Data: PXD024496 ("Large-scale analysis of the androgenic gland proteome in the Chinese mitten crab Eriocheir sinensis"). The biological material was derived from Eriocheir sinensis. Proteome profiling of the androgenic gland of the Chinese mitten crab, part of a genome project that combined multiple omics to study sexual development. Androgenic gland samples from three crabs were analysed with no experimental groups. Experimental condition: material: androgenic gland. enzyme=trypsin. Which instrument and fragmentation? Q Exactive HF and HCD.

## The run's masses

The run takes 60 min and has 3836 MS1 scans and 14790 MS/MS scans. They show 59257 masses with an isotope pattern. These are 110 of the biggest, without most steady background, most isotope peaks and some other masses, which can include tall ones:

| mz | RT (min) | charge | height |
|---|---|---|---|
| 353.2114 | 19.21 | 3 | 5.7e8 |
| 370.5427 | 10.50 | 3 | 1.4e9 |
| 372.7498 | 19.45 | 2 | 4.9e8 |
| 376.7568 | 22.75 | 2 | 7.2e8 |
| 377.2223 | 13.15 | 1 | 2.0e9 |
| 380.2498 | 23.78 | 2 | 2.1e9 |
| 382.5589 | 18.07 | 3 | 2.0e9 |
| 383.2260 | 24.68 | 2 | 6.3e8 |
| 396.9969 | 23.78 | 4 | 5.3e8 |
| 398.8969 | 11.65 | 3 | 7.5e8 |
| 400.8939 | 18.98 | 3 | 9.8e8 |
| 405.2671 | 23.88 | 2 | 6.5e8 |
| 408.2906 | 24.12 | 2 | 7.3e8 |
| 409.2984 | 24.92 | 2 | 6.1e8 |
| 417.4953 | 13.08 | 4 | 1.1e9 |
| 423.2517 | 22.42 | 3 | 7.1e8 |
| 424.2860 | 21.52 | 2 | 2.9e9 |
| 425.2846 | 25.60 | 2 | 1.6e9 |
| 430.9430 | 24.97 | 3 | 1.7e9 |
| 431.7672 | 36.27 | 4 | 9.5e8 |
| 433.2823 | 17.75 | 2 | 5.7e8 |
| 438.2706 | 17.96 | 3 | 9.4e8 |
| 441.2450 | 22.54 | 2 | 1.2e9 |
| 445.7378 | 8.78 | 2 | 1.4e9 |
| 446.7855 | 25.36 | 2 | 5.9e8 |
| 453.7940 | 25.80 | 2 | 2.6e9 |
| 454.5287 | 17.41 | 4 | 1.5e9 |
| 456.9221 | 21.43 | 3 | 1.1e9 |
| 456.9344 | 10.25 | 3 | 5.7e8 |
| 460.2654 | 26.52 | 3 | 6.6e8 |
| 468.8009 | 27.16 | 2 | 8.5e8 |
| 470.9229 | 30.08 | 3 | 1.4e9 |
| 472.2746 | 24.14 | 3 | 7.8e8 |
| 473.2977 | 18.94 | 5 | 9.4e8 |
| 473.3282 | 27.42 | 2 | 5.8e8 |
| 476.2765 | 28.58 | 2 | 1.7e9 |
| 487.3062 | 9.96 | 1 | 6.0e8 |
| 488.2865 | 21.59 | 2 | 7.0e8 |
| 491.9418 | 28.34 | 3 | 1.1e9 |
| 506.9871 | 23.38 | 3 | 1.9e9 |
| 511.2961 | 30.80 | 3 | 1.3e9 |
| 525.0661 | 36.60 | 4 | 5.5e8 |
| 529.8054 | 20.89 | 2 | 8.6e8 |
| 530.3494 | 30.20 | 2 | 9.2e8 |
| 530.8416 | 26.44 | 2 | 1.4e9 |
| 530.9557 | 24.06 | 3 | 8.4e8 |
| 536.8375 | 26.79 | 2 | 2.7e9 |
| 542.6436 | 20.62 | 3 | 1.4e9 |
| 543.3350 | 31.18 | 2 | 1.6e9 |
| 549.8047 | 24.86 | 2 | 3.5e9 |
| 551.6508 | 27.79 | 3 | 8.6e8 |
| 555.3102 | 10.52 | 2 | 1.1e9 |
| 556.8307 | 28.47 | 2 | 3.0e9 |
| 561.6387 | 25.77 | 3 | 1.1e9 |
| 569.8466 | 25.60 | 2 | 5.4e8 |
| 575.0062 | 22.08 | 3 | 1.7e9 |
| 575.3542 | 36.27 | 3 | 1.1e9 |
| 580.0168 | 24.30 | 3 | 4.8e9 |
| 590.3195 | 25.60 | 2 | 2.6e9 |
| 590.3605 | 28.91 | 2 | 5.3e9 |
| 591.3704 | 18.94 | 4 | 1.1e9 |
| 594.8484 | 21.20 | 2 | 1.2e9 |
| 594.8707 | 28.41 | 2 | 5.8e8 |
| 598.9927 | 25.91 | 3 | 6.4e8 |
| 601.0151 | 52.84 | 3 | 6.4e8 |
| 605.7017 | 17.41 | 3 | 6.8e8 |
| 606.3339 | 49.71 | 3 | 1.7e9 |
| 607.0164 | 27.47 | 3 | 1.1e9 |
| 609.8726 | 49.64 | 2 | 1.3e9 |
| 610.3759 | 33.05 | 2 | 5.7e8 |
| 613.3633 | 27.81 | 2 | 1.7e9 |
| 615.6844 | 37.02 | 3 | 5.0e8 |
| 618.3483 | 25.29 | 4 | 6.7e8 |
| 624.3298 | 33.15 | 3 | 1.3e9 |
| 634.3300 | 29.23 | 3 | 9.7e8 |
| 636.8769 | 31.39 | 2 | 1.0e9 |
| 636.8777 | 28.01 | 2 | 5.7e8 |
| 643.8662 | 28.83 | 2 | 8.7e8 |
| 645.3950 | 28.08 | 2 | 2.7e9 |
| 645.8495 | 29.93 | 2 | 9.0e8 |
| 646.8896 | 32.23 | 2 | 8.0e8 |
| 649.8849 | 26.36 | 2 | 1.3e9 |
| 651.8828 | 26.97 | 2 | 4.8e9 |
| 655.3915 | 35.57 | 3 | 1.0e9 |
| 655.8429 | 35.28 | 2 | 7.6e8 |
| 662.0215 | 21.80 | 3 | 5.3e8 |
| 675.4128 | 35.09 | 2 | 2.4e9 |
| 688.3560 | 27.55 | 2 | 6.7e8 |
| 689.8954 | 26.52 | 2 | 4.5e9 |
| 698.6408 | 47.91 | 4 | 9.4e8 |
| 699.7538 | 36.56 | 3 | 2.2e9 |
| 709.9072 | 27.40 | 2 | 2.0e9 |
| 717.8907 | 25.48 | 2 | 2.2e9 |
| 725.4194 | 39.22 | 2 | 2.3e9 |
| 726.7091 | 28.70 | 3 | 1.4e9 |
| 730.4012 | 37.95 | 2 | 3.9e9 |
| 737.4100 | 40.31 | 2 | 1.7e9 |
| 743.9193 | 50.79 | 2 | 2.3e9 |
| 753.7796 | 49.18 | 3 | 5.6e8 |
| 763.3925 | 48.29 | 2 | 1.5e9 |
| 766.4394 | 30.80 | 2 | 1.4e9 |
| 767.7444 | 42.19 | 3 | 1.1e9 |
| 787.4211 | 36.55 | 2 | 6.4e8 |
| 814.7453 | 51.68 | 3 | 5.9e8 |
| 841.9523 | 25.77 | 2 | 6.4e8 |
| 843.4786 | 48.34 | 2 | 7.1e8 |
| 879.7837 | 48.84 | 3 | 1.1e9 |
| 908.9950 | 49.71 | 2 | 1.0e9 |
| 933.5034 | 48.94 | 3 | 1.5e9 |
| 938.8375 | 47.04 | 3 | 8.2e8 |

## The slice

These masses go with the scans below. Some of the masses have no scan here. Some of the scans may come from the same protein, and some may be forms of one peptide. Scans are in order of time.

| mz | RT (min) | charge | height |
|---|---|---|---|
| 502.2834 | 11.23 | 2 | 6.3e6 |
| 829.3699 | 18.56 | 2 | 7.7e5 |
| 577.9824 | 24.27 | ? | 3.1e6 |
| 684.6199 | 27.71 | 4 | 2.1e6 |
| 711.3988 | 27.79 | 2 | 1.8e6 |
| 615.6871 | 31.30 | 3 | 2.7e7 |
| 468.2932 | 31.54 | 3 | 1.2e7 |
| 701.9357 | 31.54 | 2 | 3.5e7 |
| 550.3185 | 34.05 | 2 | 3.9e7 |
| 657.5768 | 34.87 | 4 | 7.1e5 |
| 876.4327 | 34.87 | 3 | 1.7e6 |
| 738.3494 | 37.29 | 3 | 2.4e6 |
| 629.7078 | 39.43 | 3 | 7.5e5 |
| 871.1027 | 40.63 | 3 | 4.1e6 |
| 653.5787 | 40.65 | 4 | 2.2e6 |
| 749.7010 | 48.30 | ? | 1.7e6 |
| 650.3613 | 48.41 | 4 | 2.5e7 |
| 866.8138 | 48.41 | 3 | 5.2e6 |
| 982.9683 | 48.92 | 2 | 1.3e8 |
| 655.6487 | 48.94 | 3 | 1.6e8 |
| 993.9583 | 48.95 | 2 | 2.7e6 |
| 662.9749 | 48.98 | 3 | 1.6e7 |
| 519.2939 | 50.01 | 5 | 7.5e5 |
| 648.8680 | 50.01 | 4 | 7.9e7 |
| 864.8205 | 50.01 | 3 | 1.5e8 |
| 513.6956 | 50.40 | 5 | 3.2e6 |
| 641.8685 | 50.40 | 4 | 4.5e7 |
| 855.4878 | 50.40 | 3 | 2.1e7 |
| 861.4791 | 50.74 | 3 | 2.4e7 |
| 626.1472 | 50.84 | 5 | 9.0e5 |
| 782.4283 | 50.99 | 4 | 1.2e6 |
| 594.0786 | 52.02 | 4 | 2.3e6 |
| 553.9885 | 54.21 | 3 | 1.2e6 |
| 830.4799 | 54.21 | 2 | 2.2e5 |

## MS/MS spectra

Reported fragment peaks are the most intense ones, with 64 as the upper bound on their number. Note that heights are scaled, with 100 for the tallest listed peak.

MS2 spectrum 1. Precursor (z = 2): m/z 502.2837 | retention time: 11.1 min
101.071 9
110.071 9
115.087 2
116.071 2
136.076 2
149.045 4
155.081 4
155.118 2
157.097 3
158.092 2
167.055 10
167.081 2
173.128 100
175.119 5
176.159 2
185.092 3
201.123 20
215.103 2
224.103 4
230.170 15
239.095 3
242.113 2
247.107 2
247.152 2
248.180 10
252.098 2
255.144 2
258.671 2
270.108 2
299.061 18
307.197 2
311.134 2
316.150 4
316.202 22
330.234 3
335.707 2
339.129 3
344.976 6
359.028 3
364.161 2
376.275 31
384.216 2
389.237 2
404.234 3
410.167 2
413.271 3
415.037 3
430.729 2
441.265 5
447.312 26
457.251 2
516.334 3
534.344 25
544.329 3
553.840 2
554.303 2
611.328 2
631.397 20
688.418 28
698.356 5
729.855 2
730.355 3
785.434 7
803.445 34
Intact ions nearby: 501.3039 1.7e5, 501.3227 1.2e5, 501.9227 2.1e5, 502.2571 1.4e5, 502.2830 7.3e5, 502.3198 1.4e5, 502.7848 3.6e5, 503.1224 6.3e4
Proposed peptide: TVDGPSAK(tmt) (prob. 0.99)
What each peak is: {"155.081": "int. GP", "157.097": "int. PS-CO", "167.081": "int. PS-H2O", "173.128": "a2", "185.092": "int. PS", "201.123": "b2", "215.103": "int. VD", "224.103": "int. GPS-H2O", "230.170": "whole tag", "242.113": "int. GPS", "270.108": "int. DGP", "307.197": "y4-H2O(2+)", "316.150": "b3", "316.202": "y4(2+)", "335.707": "y5-H2O(2+)", "376.275": "y1", "447.312": "y2", "516.334": "y3-H2O", "534.344": "y3", "631.397": "y4", "688.418": "y5", "785.434": "y6-H2O", "803.445": "y6"}

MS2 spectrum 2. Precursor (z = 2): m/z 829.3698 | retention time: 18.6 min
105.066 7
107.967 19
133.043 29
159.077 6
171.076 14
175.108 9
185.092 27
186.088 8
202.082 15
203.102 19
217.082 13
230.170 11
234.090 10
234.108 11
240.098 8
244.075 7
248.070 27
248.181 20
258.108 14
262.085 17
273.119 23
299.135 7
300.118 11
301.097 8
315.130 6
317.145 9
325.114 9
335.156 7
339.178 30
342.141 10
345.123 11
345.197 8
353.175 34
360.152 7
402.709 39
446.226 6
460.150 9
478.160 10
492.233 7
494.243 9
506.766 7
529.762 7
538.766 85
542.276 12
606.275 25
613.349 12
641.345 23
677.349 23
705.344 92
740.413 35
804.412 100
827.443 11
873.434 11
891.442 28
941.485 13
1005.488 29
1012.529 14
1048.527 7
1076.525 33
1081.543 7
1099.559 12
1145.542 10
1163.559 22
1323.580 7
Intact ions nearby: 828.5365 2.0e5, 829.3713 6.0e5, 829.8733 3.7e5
Proposed peptide: (tmt)-DM(ox)NVVSNASC(cam)TTN (prob. 0.99)
What each peak is: {"133.043": "Imm-C(cam)", "217.082": "y2-NH3", "230.170": "whole tag", "234.108": "y2", "273.119": "int. SNA", "317.145": "y3-H2O", "335.156": "y3", "345.197": "b1", "360.152": "int. SNAS", "478.160": "y4-NH3", "492.233": "b2", "542.276": "b3-CH4SO", "606.275": "b3", "641.345": "b4-CH4SO", "677.349": "a4", "705.344": "b4", "740.413": "b5-CH4SO", "804.412": "b5", "827.443": "b6-CH4SO", "873.434": "b6-H2O", "891.442": "b6", "941.485": "b7-CH4SO", "1005.488": "b7", "1012.529": "b8-CH4SO", "1048.527": "a8", "1076.525": "b8", "1099.559": "b9-CH4SO", "1145.542": "b9-H2O", "1163.559": "b9", "1323.580": "b10"}

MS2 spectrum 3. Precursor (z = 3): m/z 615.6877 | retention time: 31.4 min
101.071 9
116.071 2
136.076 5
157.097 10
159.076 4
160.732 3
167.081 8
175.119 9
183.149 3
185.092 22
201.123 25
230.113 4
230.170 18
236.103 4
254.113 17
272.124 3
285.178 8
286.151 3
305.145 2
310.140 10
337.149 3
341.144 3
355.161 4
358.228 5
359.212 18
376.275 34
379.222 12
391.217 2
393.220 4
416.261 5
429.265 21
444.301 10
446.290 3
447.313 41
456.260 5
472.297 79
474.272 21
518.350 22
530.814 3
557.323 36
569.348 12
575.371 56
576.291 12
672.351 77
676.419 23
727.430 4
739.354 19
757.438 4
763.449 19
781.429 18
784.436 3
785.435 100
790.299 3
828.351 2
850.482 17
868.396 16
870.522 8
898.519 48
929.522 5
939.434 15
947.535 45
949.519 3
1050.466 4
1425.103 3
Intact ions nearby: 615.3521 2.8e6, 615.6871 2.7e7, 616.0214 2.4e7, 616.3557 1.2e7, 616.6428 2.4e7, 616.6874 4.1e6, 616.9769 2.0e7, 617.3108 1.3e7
Proposed peptide: (tmt)-GAAQN(deam)IIPSSTGAAK(tmt) (prob. 0.99)
What each peak is: {"101.071": "Imm-Q", "157.097": "int. PS-CO", "159.076": "int. TG", "167.081": "int. PS-H2O", "185.092": "int. PS", "230.113": "int. TGA", "230.170": "whole tag", "254.113": "int. PSS-H2O", "272.124": "int. PSS", "358.228": "b2", "376.275": "y1", "429.265": "b3", "447.313": "y2", "474.272": "y8(2+)", "518.350": "y3", "530.814": "y9(2+)", "557.323": "b4", "575.371": "y4", "672.351": "b5", "676.419": "y5", "757.438": "a6", "763.449": "y6", "785.435": "b6", "850.482": "y7", "870.522": "a7", "898.519": "b7", "929.522": "y8-H2O", "947.535": "y8"}

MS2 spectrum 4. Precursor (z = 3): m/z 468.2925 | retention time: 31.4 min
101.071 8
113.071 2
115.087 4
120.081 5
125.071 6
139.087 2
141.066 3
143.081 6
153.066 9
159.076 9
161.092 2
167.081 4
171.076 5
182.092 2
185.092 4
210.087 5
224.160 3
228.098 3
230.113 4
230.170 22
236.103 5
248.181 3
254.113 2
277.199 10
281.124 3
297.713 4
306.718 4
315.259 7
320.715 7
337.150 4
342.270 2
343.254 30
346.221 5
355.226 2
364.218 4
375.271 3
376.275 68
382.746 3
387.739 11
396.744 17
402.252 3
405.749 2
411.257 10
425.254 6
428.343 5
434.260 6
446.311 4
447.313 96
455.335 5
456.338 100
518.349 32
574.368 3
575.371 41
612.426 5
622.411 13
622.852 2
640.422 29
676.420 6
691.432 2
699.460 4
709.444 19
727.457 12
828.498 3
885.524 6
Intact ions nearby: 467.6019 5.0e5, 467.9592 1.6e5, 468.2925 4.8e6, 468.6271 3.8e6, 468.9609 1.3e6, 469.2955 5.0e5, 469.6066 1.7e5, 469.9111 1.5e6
Against scan 3, this peptide measures about 442.19 Da lighter. The peaks in common include that scan's y1, y2, y3, y4 and y5. Shifted by that mass: scan 3's b6 to 343.254 (b1 here), b7 to 456.338 (b2 here).
Proposed peptide: (tmt)-IIPSSTGAAK(tmt) (prob. 0.99)
What each peak is: {"115.087": "int. AA-CO", "141.066": "int. TG-H2O", "143.081": "int. AA", "159.076": "int. TG", "167.081": "int. PS-H2O", "185.092": "int. PS", "224.160": "y2(2+)", "230.113": "int. TGA", "230.170": "whole tag", "315.259": "a1", "343.254": "b1", "376.275": "y1", "428.343": "a2", "447.313": "y2", "456.338": "b2", "518.349": "y3", "575.371": "y4", "612.426": "a4", "622.411": "b4-H2O", "640.422": "b4", "676.420": "y5", "699.460": "a5", "709.444": "b5-H2O", "727.457": "b5", "828.498": "b6", "885.524": "b7"}

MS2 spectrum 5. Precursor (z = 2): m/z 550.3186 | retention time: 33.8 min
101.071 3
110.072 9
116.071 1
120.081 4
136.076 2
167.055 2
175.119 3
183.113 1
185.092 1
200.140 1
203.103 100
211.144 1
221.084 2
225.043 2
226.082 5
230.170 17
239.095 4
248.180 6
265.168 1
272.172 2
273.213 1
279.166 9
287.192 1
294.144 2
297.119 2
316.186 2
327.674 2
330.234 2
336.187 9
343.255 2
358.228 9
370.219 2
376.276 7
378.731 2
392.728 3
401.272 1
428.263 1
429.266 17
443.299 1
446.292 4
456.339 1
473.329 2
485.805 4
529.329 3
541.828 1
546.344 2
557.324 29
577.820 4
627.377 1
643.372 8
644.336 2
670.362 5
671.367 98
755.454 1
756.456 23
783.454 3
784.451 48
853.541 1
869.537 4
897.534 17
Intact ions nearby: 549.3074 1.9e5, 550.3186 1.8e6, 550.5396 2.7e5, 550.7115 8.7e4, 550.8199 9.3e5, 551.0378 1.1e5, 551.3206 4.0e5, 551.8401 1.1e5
Compared with scan 3, the neutral mass is about 745.42 Da lighter. Recurring here: scan 3's b2, b3 and b4.
Proposed peptide: (tmt)-GAAQNIIPS (prob. 0.99)
What each peak is: {"101.071": "Imm-Q", "185.092": "y2-H2O", "203.103": "y2", "211.144": "int. IP", "230.170": "whole tag", "287.192": "b1", "316.186": "y3", "330.234": "a2", "358.228": "b2", "401.272": "a3", "429.266": "b3", "529.329": "a4", "557.324": "b4", "643.372": "a5", "671.367": "b5", "756.456": "a6", "784.451": "b6", "869.537": "a7", "897.534": "b7"}

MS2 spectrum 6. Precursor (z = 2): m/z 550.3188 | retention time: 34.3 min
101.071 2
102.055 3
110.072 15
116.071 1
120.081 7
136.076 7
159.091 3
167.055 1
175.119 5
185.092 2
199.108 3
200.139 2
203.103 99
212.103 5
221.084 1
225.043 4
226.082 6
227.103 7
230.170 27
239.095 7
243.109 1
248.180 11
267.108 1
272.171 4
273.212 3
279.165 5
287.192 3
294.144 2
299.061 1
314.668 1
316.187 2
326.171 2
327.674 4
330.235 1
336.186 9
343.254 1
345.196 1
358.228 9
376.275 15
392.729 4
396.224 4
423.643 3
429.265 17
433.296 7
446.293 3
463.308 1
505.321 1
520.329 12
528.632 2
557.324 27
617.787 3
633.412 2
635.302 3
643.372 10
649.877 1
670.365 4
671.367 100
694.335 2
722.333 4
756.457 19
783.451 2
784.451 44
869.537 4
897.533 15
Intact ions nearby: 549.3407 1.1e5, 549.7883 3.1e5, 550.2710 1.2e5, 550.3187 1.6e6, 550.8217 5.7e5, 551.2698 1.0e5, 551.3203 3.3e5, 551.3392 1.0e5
Same precursor as scan 5. Recurring here: that scan's b2, b3, b4, b5, b6, b7, y2 and y3.
Proposed peptide: (tmt)-GAAQNIIPS (prob. 0.99)
What each peak is: {"101.071": "Imm-Q", "185.092": "y2-H2O", "203.103": "y2", "230.170": "whole tag", "243.109": "int. QN", "287.192": "b1", "316.187": "y3", "330.235": "a2", "358.228": "b2", "429.265": "b3", "557.324": "b4", "643.372": "a5", "671.367": "b5", "756.457": "a6", "784.451": "b6", "869.537": "a7", "897.533": "b7"}

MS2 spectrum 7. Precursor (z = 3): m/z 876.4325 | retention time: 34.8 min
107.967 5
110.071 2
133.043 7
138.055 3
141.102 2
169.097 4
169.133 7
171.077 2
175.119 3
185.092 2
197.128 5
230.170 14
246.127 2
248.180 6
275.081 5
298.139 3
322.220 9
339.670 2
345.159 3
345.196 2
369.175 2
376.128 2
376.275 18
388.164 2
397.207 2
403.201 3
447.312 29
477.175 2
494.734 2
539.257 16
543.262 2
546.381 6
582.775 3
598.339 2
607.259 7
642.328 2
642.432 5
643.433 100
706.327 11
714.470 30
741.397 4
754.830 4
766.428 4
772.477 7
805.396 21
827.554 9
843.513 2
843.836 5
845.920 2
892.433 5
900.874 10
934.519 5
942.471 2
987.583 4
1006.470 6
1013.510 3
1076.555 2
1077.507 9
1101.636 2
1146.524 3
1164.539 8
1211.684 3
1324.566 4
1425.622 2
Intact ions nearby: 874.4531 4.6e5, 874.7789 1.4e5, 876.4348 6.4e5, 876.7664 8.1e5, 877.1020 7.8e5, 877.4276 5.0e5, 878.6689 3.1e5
Proposed peptide: (tmt)-DM(ox)N(deam)VVSNASC(cam)TTNC(cam)LAPVAK(tmt) (prob. 0.99)
What each peak is: {"133.043": "Imm-C(cam)", "141.102": "int. AP-CO", "169.097": "int. AP", "169.133": "int. PV-CO", "197.128": "int. PV", "230.170": "whole tag", "275.081": "int. NC(cam)", "322.220": "y4(2+)", "345.159": "int. C(cam)LA", "345.196": "b1", "376.128": "int. TNC(cam)", "376.275": "y1", "388.164": "int. NC(cam)L", "447.312": "y2", "477.175": "int. C(cam)TTN", "543.262": "b3-CH4SO", "546.381": "y3", "607.259": "b3", "642.328": "b4-CH4SO", "643.433": "y4", "706.327": "b4", "714.470": "y5", "741.397": "b5-CH4SO", "805.396": "b5", "827.554": "y6", "892.433": "b6", "942.471": "b7-CH4SO", "987.583": "y7", "1006.470": "b7", "1013.510": "b8-CH4SO", "1077.507": "b8", "1101.636": "y8", "1146.524": "b9-H2O", "1164.539": "b9", "1324.566": "b10", "1425.622": "b11"}

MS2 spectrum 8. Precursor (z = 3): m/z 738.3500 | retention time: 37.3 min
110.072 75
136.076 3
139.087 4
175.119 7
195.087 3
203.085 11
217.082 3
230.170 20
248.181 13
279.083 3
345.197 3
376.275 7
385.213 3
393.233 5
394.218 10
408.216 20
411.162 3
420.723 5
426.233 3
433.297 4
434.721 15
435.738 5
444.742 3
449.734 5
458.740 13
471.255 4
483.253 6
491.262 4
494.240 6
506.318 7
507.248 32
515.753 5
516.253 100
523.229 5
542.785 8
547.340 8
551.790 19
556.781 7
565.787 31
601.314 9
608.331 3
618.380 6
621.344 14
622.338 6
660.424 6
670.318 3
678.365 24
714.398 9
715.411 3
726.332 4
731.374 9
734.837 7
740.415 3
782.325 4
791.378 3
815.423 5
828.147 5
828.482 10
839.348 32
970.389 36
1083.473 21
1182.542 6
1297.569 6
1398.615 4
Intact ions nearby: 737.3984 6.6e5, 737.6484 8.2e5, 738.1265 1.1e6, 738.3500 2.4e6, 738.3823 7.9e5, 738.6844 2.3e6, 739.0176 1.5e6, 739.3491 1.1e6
Proposed peptide: (tmt)-YIN(deam)GHTDVIMGC(cam)VC(cam)TSR (prob. 0.99)
What each peak is: {"110.072": "Imm-H", "136.076": "Imm-Y", "175.119": "y1", "195.087": "int. GH", "217.082": "int. TD", "230.170": "whole tag", "393.233": "b1", "408.216": "b5(2+)", "411.162": "int. N(deam)GHT", "449.734": "b6-H2O(2+)", "458.740": "b6(2+)", "506.318": "b2", "507.248": "b7-H2O(2+)", "516.253": "b7(2+)", "523.229": "y4", "556.781": "b8-H2O(2+)", "565.787": "b8(2+)", "621.344": "b3", "678.365": "b4", "782.325": "y6", "815.423": "b5", "839.348": "y7", "970.389": "y8", "1083.473": "y9", "1182.542": "y10", "1297.569": "y11", "1398.615": "y12"}

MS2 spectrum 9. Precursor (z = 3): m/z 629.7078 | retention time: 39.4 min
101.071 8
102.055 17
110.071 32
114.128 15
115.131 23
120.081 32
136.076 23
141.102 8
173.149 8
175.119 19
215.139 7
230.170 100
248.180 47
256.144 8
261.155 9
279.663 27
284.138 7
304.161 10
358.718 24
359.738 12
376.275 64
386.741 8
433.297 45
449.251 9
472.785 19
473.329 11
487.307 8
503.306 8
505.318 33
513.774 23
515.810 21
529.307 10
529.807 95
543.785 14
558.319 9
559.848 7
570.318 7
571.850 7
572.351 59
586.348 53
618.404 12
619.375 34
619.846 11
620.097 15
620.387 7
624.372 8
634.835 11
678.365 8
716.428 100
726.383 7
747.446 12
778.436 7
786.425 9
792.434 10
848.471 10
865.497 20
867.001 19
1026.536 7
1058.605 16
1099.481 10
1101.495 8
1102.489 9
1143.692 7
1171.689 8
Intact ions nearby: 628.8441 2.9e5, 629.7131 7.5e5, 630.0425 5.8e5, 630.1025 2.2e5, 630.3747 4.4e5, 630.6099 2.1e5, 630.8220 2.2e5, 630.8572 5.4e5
Proposed peptide: (tmt)-MK(tmt)PENIPWGK(tmt) (prob. 0.99)
What each peak is: {"102.055": "Imm-E", "230.170": "whole tag", "358.718": "y4(2+)", "359.738": "b2(2+)", "376.275": "y1", "433.297": "y2", "472.785": "b4(2+)", "529.807": "b5(2+)", "586.348": "b6(2+)", "619.375": "y3", "716.428": "y4", "1058.605": "b5", "1143.692": "a6", "1171.689": "b6"}

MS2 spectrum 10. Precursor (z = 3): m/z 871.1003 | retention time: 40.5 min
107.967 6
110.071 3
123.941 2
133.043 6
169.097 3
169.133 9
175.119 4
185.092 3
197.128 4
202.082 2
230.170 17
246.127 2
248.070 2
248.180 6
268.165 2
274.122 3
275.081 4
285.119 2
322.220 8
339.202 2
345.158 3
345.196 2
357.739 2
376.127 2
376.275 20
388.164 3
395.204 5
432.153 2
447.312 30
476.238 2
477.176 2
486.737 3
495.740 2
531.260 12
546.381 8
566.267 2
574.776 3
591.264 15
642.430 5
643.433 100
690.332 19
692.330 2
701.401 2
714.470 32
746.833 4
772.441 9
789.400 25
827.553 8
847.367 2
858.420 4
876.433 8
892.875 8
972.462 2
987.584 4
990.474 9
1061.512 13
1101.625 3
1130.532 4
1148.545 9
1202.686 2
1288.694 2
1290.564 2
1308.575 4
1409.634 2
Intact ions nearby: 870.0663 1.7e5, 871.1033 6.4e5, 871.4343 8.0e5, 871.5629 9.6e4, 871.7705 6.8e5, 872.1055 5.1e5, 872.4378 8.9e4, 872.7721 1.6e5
Compared with scan 7, the neutral mass is about 16.00 Da lighter. The peaks in common include that scan's y2, y3, y4, y4(2+), y5, y6, y7 and y8. Shifted by that mass: scan 7's b3 to 591.264, b4 to 690.332, b5 to 789.400, b6 to 876.433, b7 to 990.474.
Proposed peptide: (tmt)-DMN(deam)VVSNASC(cam)TTNC(cam)LAPVAK(tmt) (prob. 0.99)
What each peak is: {"133.043": "Imm-C(cam)", "169.097": "int. AP", "169.133": "int. PV-CO", "197.128": "int. PV", "202.082": "int. SN", "230.170": "whole tag", "246.127": "int. C(cam)L-CO", "248.070": "int. SC(cam)", "268.165": "int. APV", "274.122": "int. C(cam)L", "275.081": "int. NC(cam)", "322.220": "y4(2+)", "339.202": "int. APVA", "345.158": "int. C(cam)LA", "345.196": "b1", "357.739": "y5(2+)", "376.127": "int. TNC(cam)", "376.275": "y1", "388.164": "int. NC(cam)L", "447.312": "y2", "476.238": "b2", "477.176": "int. C(cam)TTN", "546.381": "y3", "591.264": "b3", "643.433": "y4", "690.332": "b4", "714.470": "y5", "789.400": "b5", "827.553": "y6", "858.420": "b6-H2O", "876.433": "b6", "972.462": "b7-H2O", "987.584": "y7", "990.474": "b7", "1061.512": "b8", "1101.625": "y8", "1130.532": "b9-H2O", "1148.545": "b9", "1202.686": "y9", "1290.564": "b10-H2O", "1308.575": "b10", "1409.634": "b11"}

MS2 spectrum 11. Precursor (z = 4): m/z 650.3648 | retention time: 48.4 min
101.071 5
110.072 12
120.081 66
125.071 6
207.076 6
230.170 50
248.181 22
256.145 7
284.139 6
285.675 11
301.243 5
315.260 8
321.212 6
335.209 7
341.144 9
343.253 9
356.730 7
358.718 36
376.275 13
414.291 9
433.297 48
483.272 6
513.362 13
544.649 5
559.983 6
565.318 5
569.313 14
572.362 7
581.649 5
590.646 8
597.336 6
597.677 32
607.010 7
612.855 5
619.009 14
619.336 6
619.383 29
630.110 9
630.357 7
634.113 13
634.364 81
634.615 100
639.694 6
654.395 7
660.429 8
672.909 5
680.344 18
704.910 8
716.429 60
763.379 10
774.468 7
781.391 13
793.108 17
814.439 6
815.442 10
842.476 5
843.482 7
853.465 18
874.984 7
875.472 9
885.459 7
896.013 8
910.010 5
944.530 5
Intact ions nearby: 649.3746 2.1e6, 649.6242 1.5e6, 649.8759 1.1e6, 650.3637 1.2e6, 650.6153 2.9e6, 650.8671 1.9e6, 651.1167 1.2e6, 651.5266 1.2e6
Against scan 9, the neutral mass is about 711.33 Da heavier. Recurring here: scan 9's y1, y2, y3, y4 and y4(2+). Shifted by that mass, divided by the ion's charge: that scan's b5(2+) to 885.459 (b11(2+) here).
Proposed peptide: (tmt)-IAVFNEM(ox)K(tmt)PENIPWGK(tmt) with a sodium ion in place of a proton (+21.982 Da); the site is not settled (prob. 0.90)
What each peak is: {"120.081": "Imm-F", "230.170": "whole tag", "315.260": "a1", "343.253": "b1", "358.718": "y4(2+)", "376.275": "y1", "414.291": "b2", "433.297": "y2", "513.362": "b3", "619.383": "y3", "634.364": "parent-CH4SO(4+)", "634.615": "parent-CH4SO(4+) isotope", "660.429": "b4", "716.429": "y4", "774.468": "b5", "885.459": "b11(2+)"}

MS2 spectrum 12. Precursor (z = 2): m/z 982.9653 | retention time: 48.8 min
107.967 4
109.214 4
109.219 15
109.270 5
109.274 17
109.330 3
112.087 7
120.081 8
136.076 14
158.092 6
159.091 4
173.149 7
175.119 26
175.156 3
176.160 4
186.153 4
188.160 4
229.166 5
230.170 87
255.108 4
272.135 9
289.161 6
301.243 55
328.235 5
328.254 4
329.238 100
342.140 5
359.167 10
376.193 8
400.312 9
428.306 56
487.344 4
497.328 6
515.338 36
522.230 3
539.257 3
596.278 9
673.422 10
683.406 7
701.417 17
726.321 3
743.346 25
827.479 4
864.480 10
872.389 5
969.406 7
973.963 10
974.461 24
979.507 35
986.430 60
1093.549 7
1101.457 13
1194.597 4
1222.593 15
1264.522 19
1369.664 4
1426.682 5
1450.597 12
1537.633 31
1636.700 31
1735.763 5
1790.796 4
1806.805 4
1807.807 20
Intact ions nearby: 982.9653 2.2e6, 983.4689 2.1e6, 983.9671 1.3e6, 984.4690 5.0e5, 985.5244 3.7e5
Proposed peptide: (tmt)-VVSWYDNEFGYSNR (prob. 0.99)
What each peak is: {"112.087": "Imm-R-NH3", "120.081": "Imm-F", "136.076": "Imm-Y", "158.092": "y1-NH3", "159.091": "Imm-W", "175.119": "y1", "230.170": "whole tag", "272.135": "y2-NH3", "289.161": "y2", "301.243": "a1", "329.238": "b1", "359.167": "y3-NH3", "376.193": "y3", "400.312": "a2", "428.306": "b2", "487.344": "a3", "497.328": "b3-H2O", "515.338": "b3", "522.230": "y4-NH3", "539.257": "y4", "596.278": "y5", "673.422": "a4", "683.406": "b4-H2O", "701.417": "b4", "726.321": "y6-NH3", "743.346": "y6", "864.480": "b5", "872.389": "y7", "969.406": "y8-NH3", "973.963": "parent-H2O(2+)", "974.461": "parent-NH3(2+)", "979.507": "b6", "986.430": "y8", "1093.549": "b7", "1101.457": "y9", "1194.597": "a8", "1222.593": "b8", "1264.522": "y10", "1369.664": "b9", "1426.682": "b10", "1450.597": "y11", "1537.633": "y12", "1636.700": "y13"}

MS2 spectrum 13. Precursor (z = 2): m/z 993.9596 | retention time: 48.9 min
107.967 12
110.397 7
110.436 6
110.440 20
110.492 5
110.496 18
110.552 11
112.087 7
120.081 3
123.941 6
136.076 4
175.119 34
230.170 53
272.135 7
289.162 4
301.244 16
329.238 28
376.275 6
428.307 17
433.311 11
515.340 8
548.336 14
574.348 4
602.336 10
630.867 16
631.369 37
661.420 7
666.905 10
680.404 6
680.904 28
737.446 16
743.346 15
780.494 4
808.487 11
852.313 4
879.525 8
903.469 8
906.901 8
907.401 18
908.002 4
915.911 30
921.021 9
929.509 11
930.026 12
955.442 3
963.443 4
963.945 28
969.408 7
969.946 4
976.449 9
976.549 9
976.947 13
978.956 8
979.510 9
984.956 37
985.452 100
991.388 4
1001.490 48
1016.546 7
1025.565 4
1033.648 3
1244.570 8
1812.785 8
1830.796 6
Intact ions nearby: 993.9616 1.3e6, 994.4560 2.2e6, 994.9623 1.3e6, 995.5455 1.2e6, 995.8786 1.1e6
Relative to scan 12, this peptide measures about 21.99 Da heavier. Shared peaks include that scan's b1, b2, b3, y1, y2 and y6. Moved by the same mass: scan 12's b6 to 1001.490, b8 to 1244.570.
Proposed peptide: (tmt)-VVSWYDNEFGYSNR, carrying a sodium ion in place of a proton (+21.982 Da) at an undetermined site (prob. 0.90)
What each peak is: {"112.087": "Imm-R-NH3", "120.081": "Imm-F", "136.076": "Imm-Y", "175.119": "y1", "230.170": "whole tag", "272.135": "y2-NH3", "289.162": "y2", "301.244": "a1", "329.238": "b1", "428.307": "b2", "515.340": "b3", "743.346": "y6", "969.408": "y8-NH3", "984.956": "parent-H2O(2+)", "985.452": "parent-NH3(2+)", "1001.490": "b6", "1244.570": "b8"}

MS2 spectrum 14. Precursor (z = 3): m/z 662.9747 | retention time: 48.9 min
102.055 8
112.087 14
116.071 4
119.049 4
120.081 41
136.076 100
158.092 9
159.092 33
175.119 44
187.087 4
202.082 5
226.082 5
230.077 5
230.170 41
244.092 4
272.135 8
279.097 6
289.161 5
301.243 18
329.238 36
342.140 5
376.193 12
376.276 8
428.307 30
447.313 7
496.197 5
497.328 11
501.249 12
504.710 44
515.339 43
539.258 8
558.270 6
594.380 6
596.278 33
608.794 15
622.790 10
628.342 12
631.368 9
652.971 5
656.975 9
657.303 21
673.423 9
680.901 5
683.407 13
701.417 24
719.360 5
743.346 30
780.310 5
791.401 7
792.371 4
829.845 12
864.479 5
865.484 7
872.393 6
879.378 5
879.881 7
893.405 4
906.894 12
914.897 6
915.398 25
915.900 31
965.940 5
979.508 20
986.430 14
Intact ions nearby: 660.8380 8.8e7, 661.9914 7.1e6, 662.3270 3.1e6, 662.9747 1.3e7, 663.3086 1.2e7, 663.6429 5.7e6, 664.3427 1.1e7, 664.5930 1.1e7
Same neutral mass as scan 13, at another charge and at about the same time. Recurring here: scan 13's b1, b2, b3, y1, y2 and y6.
Proposed peptide: (tmt)-VVSWYDNEFGYSNR, carrying a sodium ion in place of a proton (+21.982 Da) at an undetermined site (prob. 0.90)
What each peak is: {"102.055": "Imm-E", "112.087": "Imm-R-NH3", "120.081": "Imm-F", "136.076": "Imm-Y", "158.092": "y1-NH3", "159.092": "Imm-W", "175.119": "y1", "202.082": "int. SN", "226.082": "int. NE-H2O", "230.170": "whole tag", "244.092": "int. NE", "272.135": "y2-NH3", "289.161": "y2", "301.243": "a1", "329.238": "b1", "376.193": "y3", "428.307": "b2", "497.328": "b3-H2O", "515.339": "b3", "539.258": "y4", "596.278": "y5", "656.975": "parent-H2O(3+)", "657.303": "parent-NH3(3+)", "673.423": "a4", "683.407": "b4-H2O", "701.417": "b4", "743.346": "y6", "780.310": "y12(2+)", "829.845": "y13(2+)", "864.479": "b5", "872.393": "y7", "986.430": "y8"}

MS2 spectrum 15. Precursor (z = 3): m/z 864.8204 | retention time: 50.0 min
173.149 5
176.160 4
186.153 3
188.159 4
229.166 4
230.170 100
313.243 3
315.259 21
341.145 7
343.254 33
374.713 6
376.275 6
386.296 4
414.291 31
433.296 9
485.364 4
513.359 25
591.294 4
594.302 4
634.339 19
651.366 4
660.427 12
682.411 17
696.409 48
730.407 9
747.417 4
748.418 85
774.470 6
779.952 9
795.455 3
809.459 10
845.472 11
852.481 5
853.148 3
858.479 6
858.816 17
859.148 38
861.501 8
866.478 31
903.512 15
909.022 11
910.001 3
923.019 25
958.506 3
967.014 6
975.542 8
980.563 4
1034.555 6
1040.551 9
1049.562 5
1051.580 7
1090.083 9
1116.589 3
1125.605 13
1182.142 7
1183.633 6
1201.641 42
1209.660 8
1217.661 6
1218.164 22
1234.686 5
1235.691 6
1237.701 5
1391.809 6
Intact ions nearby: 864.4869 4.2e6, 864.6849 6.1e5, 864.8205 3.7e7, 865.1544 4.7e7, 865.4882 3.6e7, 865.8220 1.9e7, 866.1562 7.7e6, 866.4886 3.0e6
Compared with scan 11, the neutral mass is about 5.99 Da lighter. Shared peaks include scan 11's b1, b2, b3, b4, b5, y1 and y2.
Proposed peptide: (tmt)-IAVFNEMK(tmt)PENIPW(diox)GK(tmt) (prob. 0.90)
What each peak is: {"230.170": "whole tag", "315.259": "a1", "341.145": "int. PEN", "343.254": "b1", "374.713": "y4(2+)", "376.275": "y1", "386.296": "a2", "414.291": "b2", "433.296": "y2", "485.364": "a3", "513.359": "b3", "634.339": "y3-NH3", "651.366": "y3", "660.427": "b4", "696.409": "b8(2+)", "730.407": "y4-H2O", "748.418": "y4", "774.470": "b5", "779.952": "y9(2+)", "809.459": "b10(2+)", "845.472": "y10(2+)", "858.816": "parent-H2O(3+)", "859.148": "parent-NH3(3+)", "861.501": "y5", "866.478": "b11(2+)", "903.512": "b6", "910.001": "y11(2+)", "923.019": "b12(2+)", "967.014": "y12(2+)", "975.542": "y6", "1034.555": "b7", "1040.551": "y13(2+)", "1090.083": "y14(2+)", "1116.589": "y15-H2O(2+)", "1125.605": "y15(2+)", "1183.633": "y8-H2O", "1201.641": "y8", "1391.809": "b8"}

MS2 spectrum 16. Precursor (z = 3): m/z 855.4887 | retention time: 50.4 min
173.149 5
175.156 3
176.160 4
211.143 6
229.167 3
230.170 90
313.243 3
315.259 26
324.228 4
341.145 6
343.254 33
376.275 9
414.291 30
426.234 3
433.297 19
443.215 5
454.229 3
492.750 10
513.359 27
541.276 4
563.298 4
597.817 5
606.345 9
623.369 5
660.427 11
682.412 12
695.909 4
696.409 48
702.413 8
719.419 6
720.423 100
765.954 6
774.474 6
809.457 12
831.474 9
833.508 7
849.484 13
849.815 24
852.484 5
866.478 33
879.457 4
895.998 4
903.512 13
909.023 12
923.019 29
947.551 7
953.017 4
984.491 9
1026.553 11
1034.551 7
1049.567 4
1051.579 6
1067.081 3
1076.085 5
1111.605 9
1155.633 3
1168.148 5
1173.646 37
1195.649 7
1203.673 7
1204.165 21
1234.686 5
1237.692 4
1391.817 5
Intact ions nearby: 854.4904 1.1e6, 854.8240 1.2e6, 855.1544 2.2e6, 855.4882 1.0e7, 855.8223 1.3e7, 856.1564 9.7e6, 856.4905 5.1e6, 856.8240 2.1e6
Against scan 15, the neutral mass is about 28.00 Da lighter. Recurring here: scan 15's b7, b8, b8(2+), b10(2+), b11(2+), b12(2+), y1 and y2. Moved by the same mass: scan 15's y3 to 623.369, y4 to 720.423, y5 to 833.508, y6 to 947.551, y8 to 1173.646.
Proposed peptide: (tmt)-IAVFNEMK(tmt)PENIPW(kyn)GK(tmt) (prob. 0.90)
What each peak is: {"211.143": "int. IP", "230.170": "whole tag", "315.259": "a1", "341.145": "int. PEN", "343.254": "b1", "376.275": "y1", "414.291": "b2", "433.297": "y2", "454.229": "int. PENI", "513.359": "b3", "606.345": "y3-NH3", "623.369": "y3", "660.427": "b4", "696.409": "b8(2+)", "702.413": "y4-H2O", "720.423": "y4", "765.954": "y9(2+)", "774.474": "b5", "809.457": "b10(2+)", "831.474": "y10(2+)", "833.508": "y5", "849.484": "parent-H2O(3+)", "849.815": "parent-NH3(3+)", "866.478": "b11(2+)", "895.998": "y11(2+)", "903.512": "b6", "923.019": "b12(2+)", "947.551": "y6", "953.017": "y12(2+)", "1026.553": "y13(2+)", "1034.551": "b7", "1067.081": "y14-H2O(2+)", "1076.085": "y14(2+)", "1111.605": "y15(2+)", "1155.633": "y8-H2O", "1173.646": "y8", "1391.817": "b8"}

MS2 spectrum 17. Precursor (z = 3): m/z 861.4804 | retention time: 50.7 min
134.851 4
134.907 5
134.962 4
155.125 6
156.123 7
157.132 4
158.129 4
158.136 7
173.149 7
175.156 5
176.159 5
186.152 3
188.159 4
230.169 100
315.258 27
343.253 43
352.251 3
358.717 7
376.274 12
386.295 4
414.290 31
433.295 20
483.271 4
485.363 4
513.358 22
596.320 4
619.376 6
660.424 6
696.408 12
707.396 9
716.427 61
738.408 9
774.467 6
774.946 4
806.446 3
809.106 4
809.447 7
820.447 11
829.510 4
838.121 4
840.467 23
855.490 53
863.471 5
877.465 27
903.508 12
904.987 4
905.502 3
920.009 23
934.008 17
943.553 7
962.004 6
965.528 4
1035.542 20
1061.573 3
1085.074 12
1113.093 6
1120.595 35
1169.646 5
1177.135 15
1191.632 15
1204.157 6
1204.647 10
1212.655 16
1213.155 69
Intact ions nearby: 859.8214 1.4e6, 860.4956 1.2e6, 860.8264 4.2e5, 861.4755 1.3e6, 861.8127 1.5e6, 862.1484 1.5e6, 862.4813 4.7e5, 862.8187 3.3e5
Relative to scan 11, this peptide measures about 16.01 Da lighter. Recurring here: that scan's b3, b4, b5, y1, y2, y3, y4 and y4(2+). Moved by the same mass, divided by the ion's charge: scan 11's b11(2+) to 877.465.
Proposed peptide: (tmt)-IAVFNEMK(tmt)PENIPWGK(tmt) with a sodium ion in place of a proton (+21.982 Da) (unlocalised) (prob. 0.90)
What each peak is: {"230.169": "whole tag", "315.258": "a1", "343.253": "b1", "358.717": "y4(2+)", "376.274": "y1", "386.295": "a2", "414.290": "b2", "433.295": "y2", "485.363": "a3", "513.358": "b3", "596.320": "y8(2+)", "619.376": "y3", "660.424": "b4", "696.408": "b8(2+)", "716.427": "y4", "774.467": "b5", "774.946": "y9(2+)", "820.447": "b10(2+)", "829.510": "y5", "840.467": "y10(2+)", "877.465": "b11(2+)", "903.508": "b6", "904.987": "y11(2+)", "934.008": "b12(2+)", "943.553": "y6", "962.004": "y12(2+)", "1035.542": "y13(2+)", "1085.074": "y14(2+)", "1120.595": "y15(2+)", "1191.632": "y8"}

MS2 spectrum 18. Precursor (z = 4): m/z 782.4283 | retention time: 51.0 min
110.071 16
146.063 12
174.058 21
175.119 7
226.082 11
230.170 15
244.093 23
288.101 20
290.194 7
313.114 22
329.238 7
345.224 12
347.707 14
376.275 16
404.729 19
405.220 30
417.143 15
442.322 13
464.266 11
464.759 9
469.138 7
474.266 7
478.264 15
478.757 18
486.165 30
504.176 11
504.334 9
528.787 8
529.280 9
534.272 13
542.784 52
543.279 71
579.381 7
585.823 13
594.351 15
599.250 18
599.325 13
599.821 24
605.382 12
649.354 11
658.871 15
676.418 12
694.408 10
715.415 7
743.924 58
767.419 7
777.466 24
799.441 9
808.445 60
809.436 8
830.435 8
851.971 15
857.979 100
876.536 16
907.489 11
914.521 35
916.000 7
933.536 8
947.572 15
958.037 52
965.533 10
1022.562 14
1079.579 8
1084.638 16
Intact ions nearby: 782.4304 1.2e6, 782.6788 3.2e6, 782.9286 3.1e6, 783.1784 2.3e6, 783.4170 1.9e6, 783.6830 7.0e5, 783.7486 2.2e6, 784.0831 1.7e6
Proposed peptide: (tmt)-VLHDNFEIVQGLM(ox)TTVHAVTATQK(tmt) (prob. 0.99)
What each peak is: {"110.071": "Imm-H", "230.170": "whole tag", "290.194": "b3(2+)", "329.238": "b1", "347.707": "b4(2+)", "376.275": "y1", "404.729": "b5(2+)", "442.322": "b2", "478.264": "b6(2+)", "504.334": "y2", "534.272": "b7-NH3(2+)", "542.784": "b7(2+)", "579.381": "b3", "599.325": "b8(2+)", "605.382": "y3", "676.418": "y4", "694.408": "b4", "777.466": "y5", "808.445": "b5", "851.971": "y14(2+)", "876.536": "y6", "907.489": "y15-NH3(2+)", "916.000": "y15(2+)", "933.536": "y16-CH4SO(2+)", "947.572": "y7", "965.533": "y16(2+)", "1084.638": "y8"}

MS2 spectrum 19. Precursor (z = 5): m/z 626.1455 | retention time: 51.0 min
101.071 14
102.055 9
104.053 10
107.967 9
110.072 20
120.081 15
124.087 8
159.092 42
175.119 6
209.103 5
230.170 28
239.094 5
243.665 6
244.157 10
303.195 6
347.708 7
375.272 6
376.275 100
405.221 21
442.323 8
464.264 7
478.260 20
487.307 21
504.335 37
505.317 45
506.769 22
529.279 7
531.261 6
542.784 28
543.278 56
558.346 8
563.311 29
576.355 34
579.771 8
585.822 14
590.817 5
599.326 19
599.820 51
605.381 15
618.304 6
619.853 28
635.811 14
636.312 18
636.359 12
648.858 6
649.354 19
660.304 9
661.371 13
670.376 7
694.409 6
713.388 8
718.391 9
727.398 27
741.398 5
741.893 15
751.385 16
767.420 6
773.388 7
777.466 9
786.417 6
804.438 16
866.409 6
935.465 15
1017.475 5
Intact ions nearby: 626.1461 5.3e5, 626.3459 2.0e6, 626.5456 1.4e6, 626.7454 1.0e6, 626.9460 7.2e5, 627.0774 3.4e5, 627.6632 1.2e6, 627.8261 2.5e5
The same neutral mass as scan 18, at another charge and at about the same time. The peaks in common include that scan's b4(2+), b6(2+), b7(2+), b8(2+), y1, y2, y3 and y5.
Proposed peptide: (tmt)-VLHDNFEIVQGLM(ox)TTVHAVTATQK(tmt) (prob. 0.98)
What each peak is: {"101.071": "Imm-Q", "102.055": "Imm-E", "104.053": "Imm-M", "110.072": "Imm-H", "120.081": "Imm-F", "230.170": "whole tag", "244.157": "y2-NH3(2+)", "303.195": "y3(2+)", "347.708": "b4(2+)", "376.275": "y1", "442.323": "b2", "478.260": "b6(2+)", "487.307": "y2-NH3", "504.335": "y2", "542.784": "b7(2+)", "590.817": "b8-NH3(2+)", "599.326": "b8(2+)", "605.381": "y3", "648.858": "b9(2+)", "694.409": "b4", "741.398": "b11(2+)", "777.466": "y5"}

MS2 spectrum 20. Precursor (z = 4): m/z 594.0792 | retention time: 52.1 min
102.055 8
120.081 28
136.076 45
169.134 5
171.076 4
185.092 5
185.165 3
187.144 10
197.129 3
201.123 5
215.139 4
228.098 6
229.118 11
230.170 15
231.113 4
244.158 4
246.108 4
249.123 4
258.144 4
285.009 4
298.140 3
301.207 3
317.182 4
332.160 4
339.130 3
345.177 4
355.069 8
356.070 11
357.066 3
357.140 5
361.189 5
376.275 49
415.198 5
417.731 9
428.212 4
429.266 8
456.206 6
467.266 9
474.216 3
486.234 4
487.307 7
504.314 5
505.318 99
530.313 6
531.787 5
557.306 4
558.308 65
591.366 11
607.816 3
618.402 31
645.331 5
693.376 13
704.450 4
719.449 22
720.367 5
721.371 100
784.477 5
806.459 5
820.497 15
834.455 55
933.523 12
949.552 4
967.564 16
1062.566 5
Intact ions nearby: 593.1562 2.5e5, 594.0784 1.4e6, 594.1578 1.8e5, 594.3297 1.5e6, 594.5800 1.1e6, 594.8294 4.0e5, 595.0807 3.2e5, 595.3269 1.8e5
Proposed peptide: (tmt)-AGAEYIVESTGVFTTIEK(tmt) (prob. 0.99)
What each peak is: {"102.055": "Imm-E", "120.081": "Imm-F", "136.076": "Imm-Y", "187.144": "int. TI-CO", "197.129": "int. TI-H2O", "201.123": "int. VE-CO", "215.139": "int. TI", "228.098": "int. STG-H2O", "229.118": "int. VE", "230.170": "whole tag", "231.113": "int. FT-H2O", "244.158": "y2-H2O(2+)", "246.108": "int. STG", "249.123": "int. FT", "258.144": "int. TGV", "301.207": "b1", "345.177": "int. STGV", "376.275": "y1", "429.266": "b3", "487.307": "y2-H2O", "505.318": "y2", "530.313": "a4", "558.308": "b4", "618.402": "y3", "693.376": "a5", "719.449": "y4", "721.371": "b5", "806.459": "a6", "820.497": "y5", "834.455": "b6", "933.523": "b7", "949.552": "y6-H2O", "967.564": "y6", "1062.566": "b8"}

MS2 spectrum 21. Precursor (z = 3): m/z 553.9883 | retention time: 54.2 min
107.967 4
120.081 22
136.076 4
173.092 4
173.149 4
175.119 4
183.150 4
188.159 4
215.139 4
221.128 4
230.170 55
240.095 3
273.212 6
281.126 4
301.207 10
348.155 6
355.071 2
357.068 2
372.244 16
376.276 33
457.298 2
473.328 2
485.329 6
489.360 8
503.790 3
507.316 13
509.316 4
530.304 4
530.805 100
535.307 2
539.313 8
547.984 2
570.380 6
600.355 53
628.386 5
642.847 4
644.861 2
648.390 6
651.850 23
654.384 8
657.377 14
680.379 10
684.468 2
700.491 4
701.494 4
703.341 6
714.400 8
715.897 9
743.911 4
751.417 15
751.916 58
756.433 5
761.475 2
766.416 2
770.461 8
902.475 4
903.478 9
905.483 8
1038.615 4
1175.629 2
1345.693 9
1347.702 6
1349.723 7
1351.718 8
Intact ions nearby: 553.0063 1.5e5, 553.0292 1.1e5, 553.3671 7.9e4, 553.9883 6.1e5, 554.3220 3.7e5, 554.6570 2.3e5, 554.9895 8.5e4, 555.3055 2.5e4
Proposed peptide: unidentified

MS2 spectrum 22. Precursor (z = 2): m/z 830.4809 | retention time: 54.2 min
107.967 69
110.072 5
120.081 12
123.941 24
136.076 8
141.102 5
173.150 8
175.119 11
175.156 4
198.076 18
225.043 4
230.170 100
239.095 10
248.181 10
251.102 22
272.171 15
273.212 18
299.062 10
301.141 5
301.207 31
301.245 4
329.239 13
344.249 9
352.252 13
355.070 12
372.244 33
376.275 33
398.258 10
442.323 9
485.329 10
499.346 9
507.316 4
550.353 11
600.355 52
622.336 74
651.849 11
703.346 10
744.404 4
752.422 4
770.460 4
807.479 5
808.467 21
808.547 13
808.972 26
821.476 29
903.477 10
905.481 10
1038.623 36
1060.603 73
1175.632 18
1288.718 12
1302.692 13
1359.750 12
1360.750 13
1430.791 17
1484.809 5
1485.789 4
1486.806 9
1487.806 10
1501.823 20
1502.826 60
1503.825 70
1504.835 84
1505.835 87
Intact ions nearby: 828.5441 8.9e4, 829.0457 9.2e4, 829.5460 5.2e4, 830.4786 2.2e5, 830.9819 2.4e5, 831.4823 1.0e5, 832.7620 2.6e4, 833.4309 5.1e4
Proposed peptide: (tmt)-AAIDGIITFMK(tmt) with a sodium ion in place of a proton (+21.982 Da); the site is not settled (prob. 0.90)
What each peak is: {"120.081": "Imm-F", "230.170": "whole tag", "273.212": "a1", "301.207": "b1", "344.249": "a2", "372.244": "b2", "376.275": "y1", "485.329": "b3", "507.316": "y2", "622.336": "b4", "821.476": "parent-H2O(2+)", "1038.623": "y7", "1175.632": "y8", "1288.718": "y9", "1359.750": "y10", "1360.750": "y10 isotope"}

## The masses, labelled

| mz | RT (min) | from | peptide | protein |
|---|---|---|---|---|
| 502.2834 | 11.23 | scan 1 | TVDGPSAK(tmt) | Glyceraldehyde-3-phosphate dehydrogenase (D7RF64) |
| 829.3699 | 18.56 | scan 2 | (tmt)-DM(ox)NVVSNASC(cam)TTN | Glyceraldehyde-3-phosphate dehydrogenase (D7RF64) |
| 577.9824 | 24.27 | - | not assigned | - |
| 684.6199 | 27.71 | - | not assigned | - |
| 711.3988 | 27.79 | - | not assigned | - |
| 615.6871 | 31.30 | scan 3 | (tmt)-GAAQN(deam)IIPSSTGAAK(tmt) | Glyceraldehyde-3-phosphate dehydrogenase (D7RF64) |
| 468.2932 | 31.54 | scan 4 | (tmt)-IIPSSTGAAK(tmt) | Glyceraldehyde-3-phosphate dehydrogenase (D7RF64) |
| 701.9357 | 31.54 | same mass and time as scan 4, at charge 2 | (tmt)-IIPSSTGAAK(tmt) | Glyceraldehyde-3-phosphate dehydrogenase (D7RF64) |
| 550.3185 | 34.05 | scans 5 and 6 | (tmt)-GAAQNIIPS | Glyceraldehyde-3-phosphate dehydrogenase (D7RF64) |
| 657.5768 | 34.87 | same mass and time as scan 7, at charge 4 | (tmt)-DM(ox)N(deam)VVSNASC(cam)TTNC(cam)LAPVAK(tmt) | Glyceraldehyde-3-phosphate dehydrogenase (D7RF64) |
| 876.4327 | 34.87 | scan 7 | (tmt)-DM(ox)N(deam)VVSNASC(cam)TTNC(cam)LAPVAK(tmt) | Glyceraldehyde-3-phosphate dehydrogenase (D7RF64) |
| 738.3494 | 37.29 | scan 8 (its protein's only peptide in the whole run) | (tmt)-YIN(deam)GHTDVIMGC(cam)VC(cam)TSR | cystathionine gamma-lyase (A0AAU7YU67) (rests on one peptide) |
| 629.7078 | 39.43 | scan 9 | (tmt)-MK(tmt)PENIPWGK(tmt) | Glyceraldehyde-3-phosphate dehydrogenase (D7RF64) |
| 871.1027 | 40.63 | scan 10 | (tmt)-DMN(deam)VVSNASC(cam)TTNC(cam)LAPVAK(tmt) | Glyceraldehyde-3-phosphate dehydrogenase (D7RF64) |
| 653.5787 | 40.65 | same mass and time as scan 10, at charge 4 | (tmt)-DMN(deam)VVSNASC(cam)TTNC(cam)LAPVAK(tmt) | Glyceraldehyde-3-phosphate dehydrogenase (D7RF64) |
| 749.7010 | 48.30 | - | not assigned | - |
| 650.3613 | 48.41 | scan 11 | (tmt)-IAVFNEM(ox)K(tmt)PENIPWGK(tmt) + a sodium ion in place of a proton (+21.982 Da) (site open) | Glyceraldehyde-3-phosphate dehydrogenase (D7RF64) |
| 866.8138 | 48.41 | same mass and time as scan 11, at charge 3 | (tmt)-IAVFNEM(ox)K(tmt)PENIPWGK(tmt) plus a sodium ion in place of a proton (+21.982 Da), site not determined | Glyceraldehyde-3-phosphate dehydrogenase (D7RF64) |
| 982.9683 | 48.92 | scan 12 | (tmt)-VVSWYDNEFGYSNR | Glyceraldehyde-3-phosphate dehydrogenase (D7RF64) |
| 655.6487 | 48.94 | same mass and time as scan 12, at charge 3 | (tmt)-VVSWYDNEFGYSNR | Glyceraldehyde-3-phosphate dehydrogenase (D7RF64) |
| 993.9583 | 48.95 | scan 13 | (tmt)-VVSWYDNEFGYSNR with a sodium ion in place of a proton (+21.982 Da) (unlocalised) | Glyceraldehyde-3-phosphate dehydrogenase (D7RF64) |
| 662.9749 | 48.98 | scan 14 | (tmt)-VVSWYDNEFGYSNR with a sodium ion in place of a proton (+21.982 Da) (unlocalised) | Glyceraldehyde-3-phosphate dehydrogenase (D7RF64) |
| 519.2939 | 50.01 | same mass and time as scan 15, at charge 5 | (tmt)-IAVFNEMK(tmt)PENIPW(diox)GK(tmt) | Glyceraldehyde-3-phosphate dehydrogenase (D7RF64) |
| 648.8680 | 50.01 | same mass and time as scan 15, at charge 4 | (tmt)-IAVFNEMK(tmt)PENIPW(diox)GK(tmt) | Glyceraldehyde-3-phosphate dehydrogenase (D7RF64) |
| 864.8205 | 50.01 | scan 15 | (tmt)-IAVFNEMK(tmt)PENIPW(diox)GK(tmt) | Glyceraldehyde-3-phosphate dehydrogenase (D7RF64) |
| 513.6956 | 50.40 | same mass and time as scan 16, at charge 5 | (tmt)-IAVFNEMK(tmt)PENIPW(kyn)GK(tmt) | Glyceraldehyde-3-phosphate dehydrogenase (D7RF64) |
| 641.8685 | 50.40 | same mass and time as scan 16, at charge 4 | (tmt)-IAVFNEMK(tmt)PENIPW(kyn)GK(tmt) | Glyceraldehyde-3-phosphate dehydrogenase (D7RF64) |
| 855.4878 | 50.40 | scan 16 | (tmt)-IAVFNEMK(tmt)PENIPW(kyn)GK(tmt) | Glyceraldehyde-3-phosphate dehydrogenase (D7RF64) |
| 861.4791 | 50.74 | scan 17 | (tmt)-IAVFNEMK(tmt)PENIPWGK(tmt) plus a sodium ion in place of a proton (+21.982 Da), site not determined | Glyceraldehyde-3-phosphate dehydrogenase (D7RF64) |
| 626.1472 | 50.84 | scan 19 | (tmt)-VLHDNFEIVQGLM(ox)TTVHAVTATQK(tmt) | Glyceraldehyde-3-phosphate dehydrogenase (D7RF64) |
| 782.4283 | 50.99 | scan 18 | (tmt)-VLHDNFEIVQGLM(ox)TTVHAVTATQK(tmt) | Glyceraldehyde-3-phosphate dehydrogenase (D7RF64) |
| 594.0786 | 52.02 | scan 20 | (tmt)-AGAEYIVESTGVFTTIEK(tmt) | Glyceraldehyde-3-phosphate dehydrogenase (D7RF64) |
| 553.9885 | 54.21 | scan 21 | not assigned | - |
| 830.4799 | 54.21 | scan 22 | (tmt)-AAIDGIITFMK(tmt) with a sodium ion in place of a proton (+21.982 Da); the site is not settled | Triosephosphate isomerase (E2IQA7) |

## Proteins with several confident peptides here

- Scans 1, 2, 3, 4, 5, 6, 7, 9, 10, 11, 12, 13, 14, 15, 16, 17, 18, 19 and 20: 11 peptides of Glyceraldehyde-3-phosphate dehydrogenase (D7RF64, Eriocheir sinensis). These scans cover residues 71-104, 140-191, 198-212 and 307-320 of its 333 residues.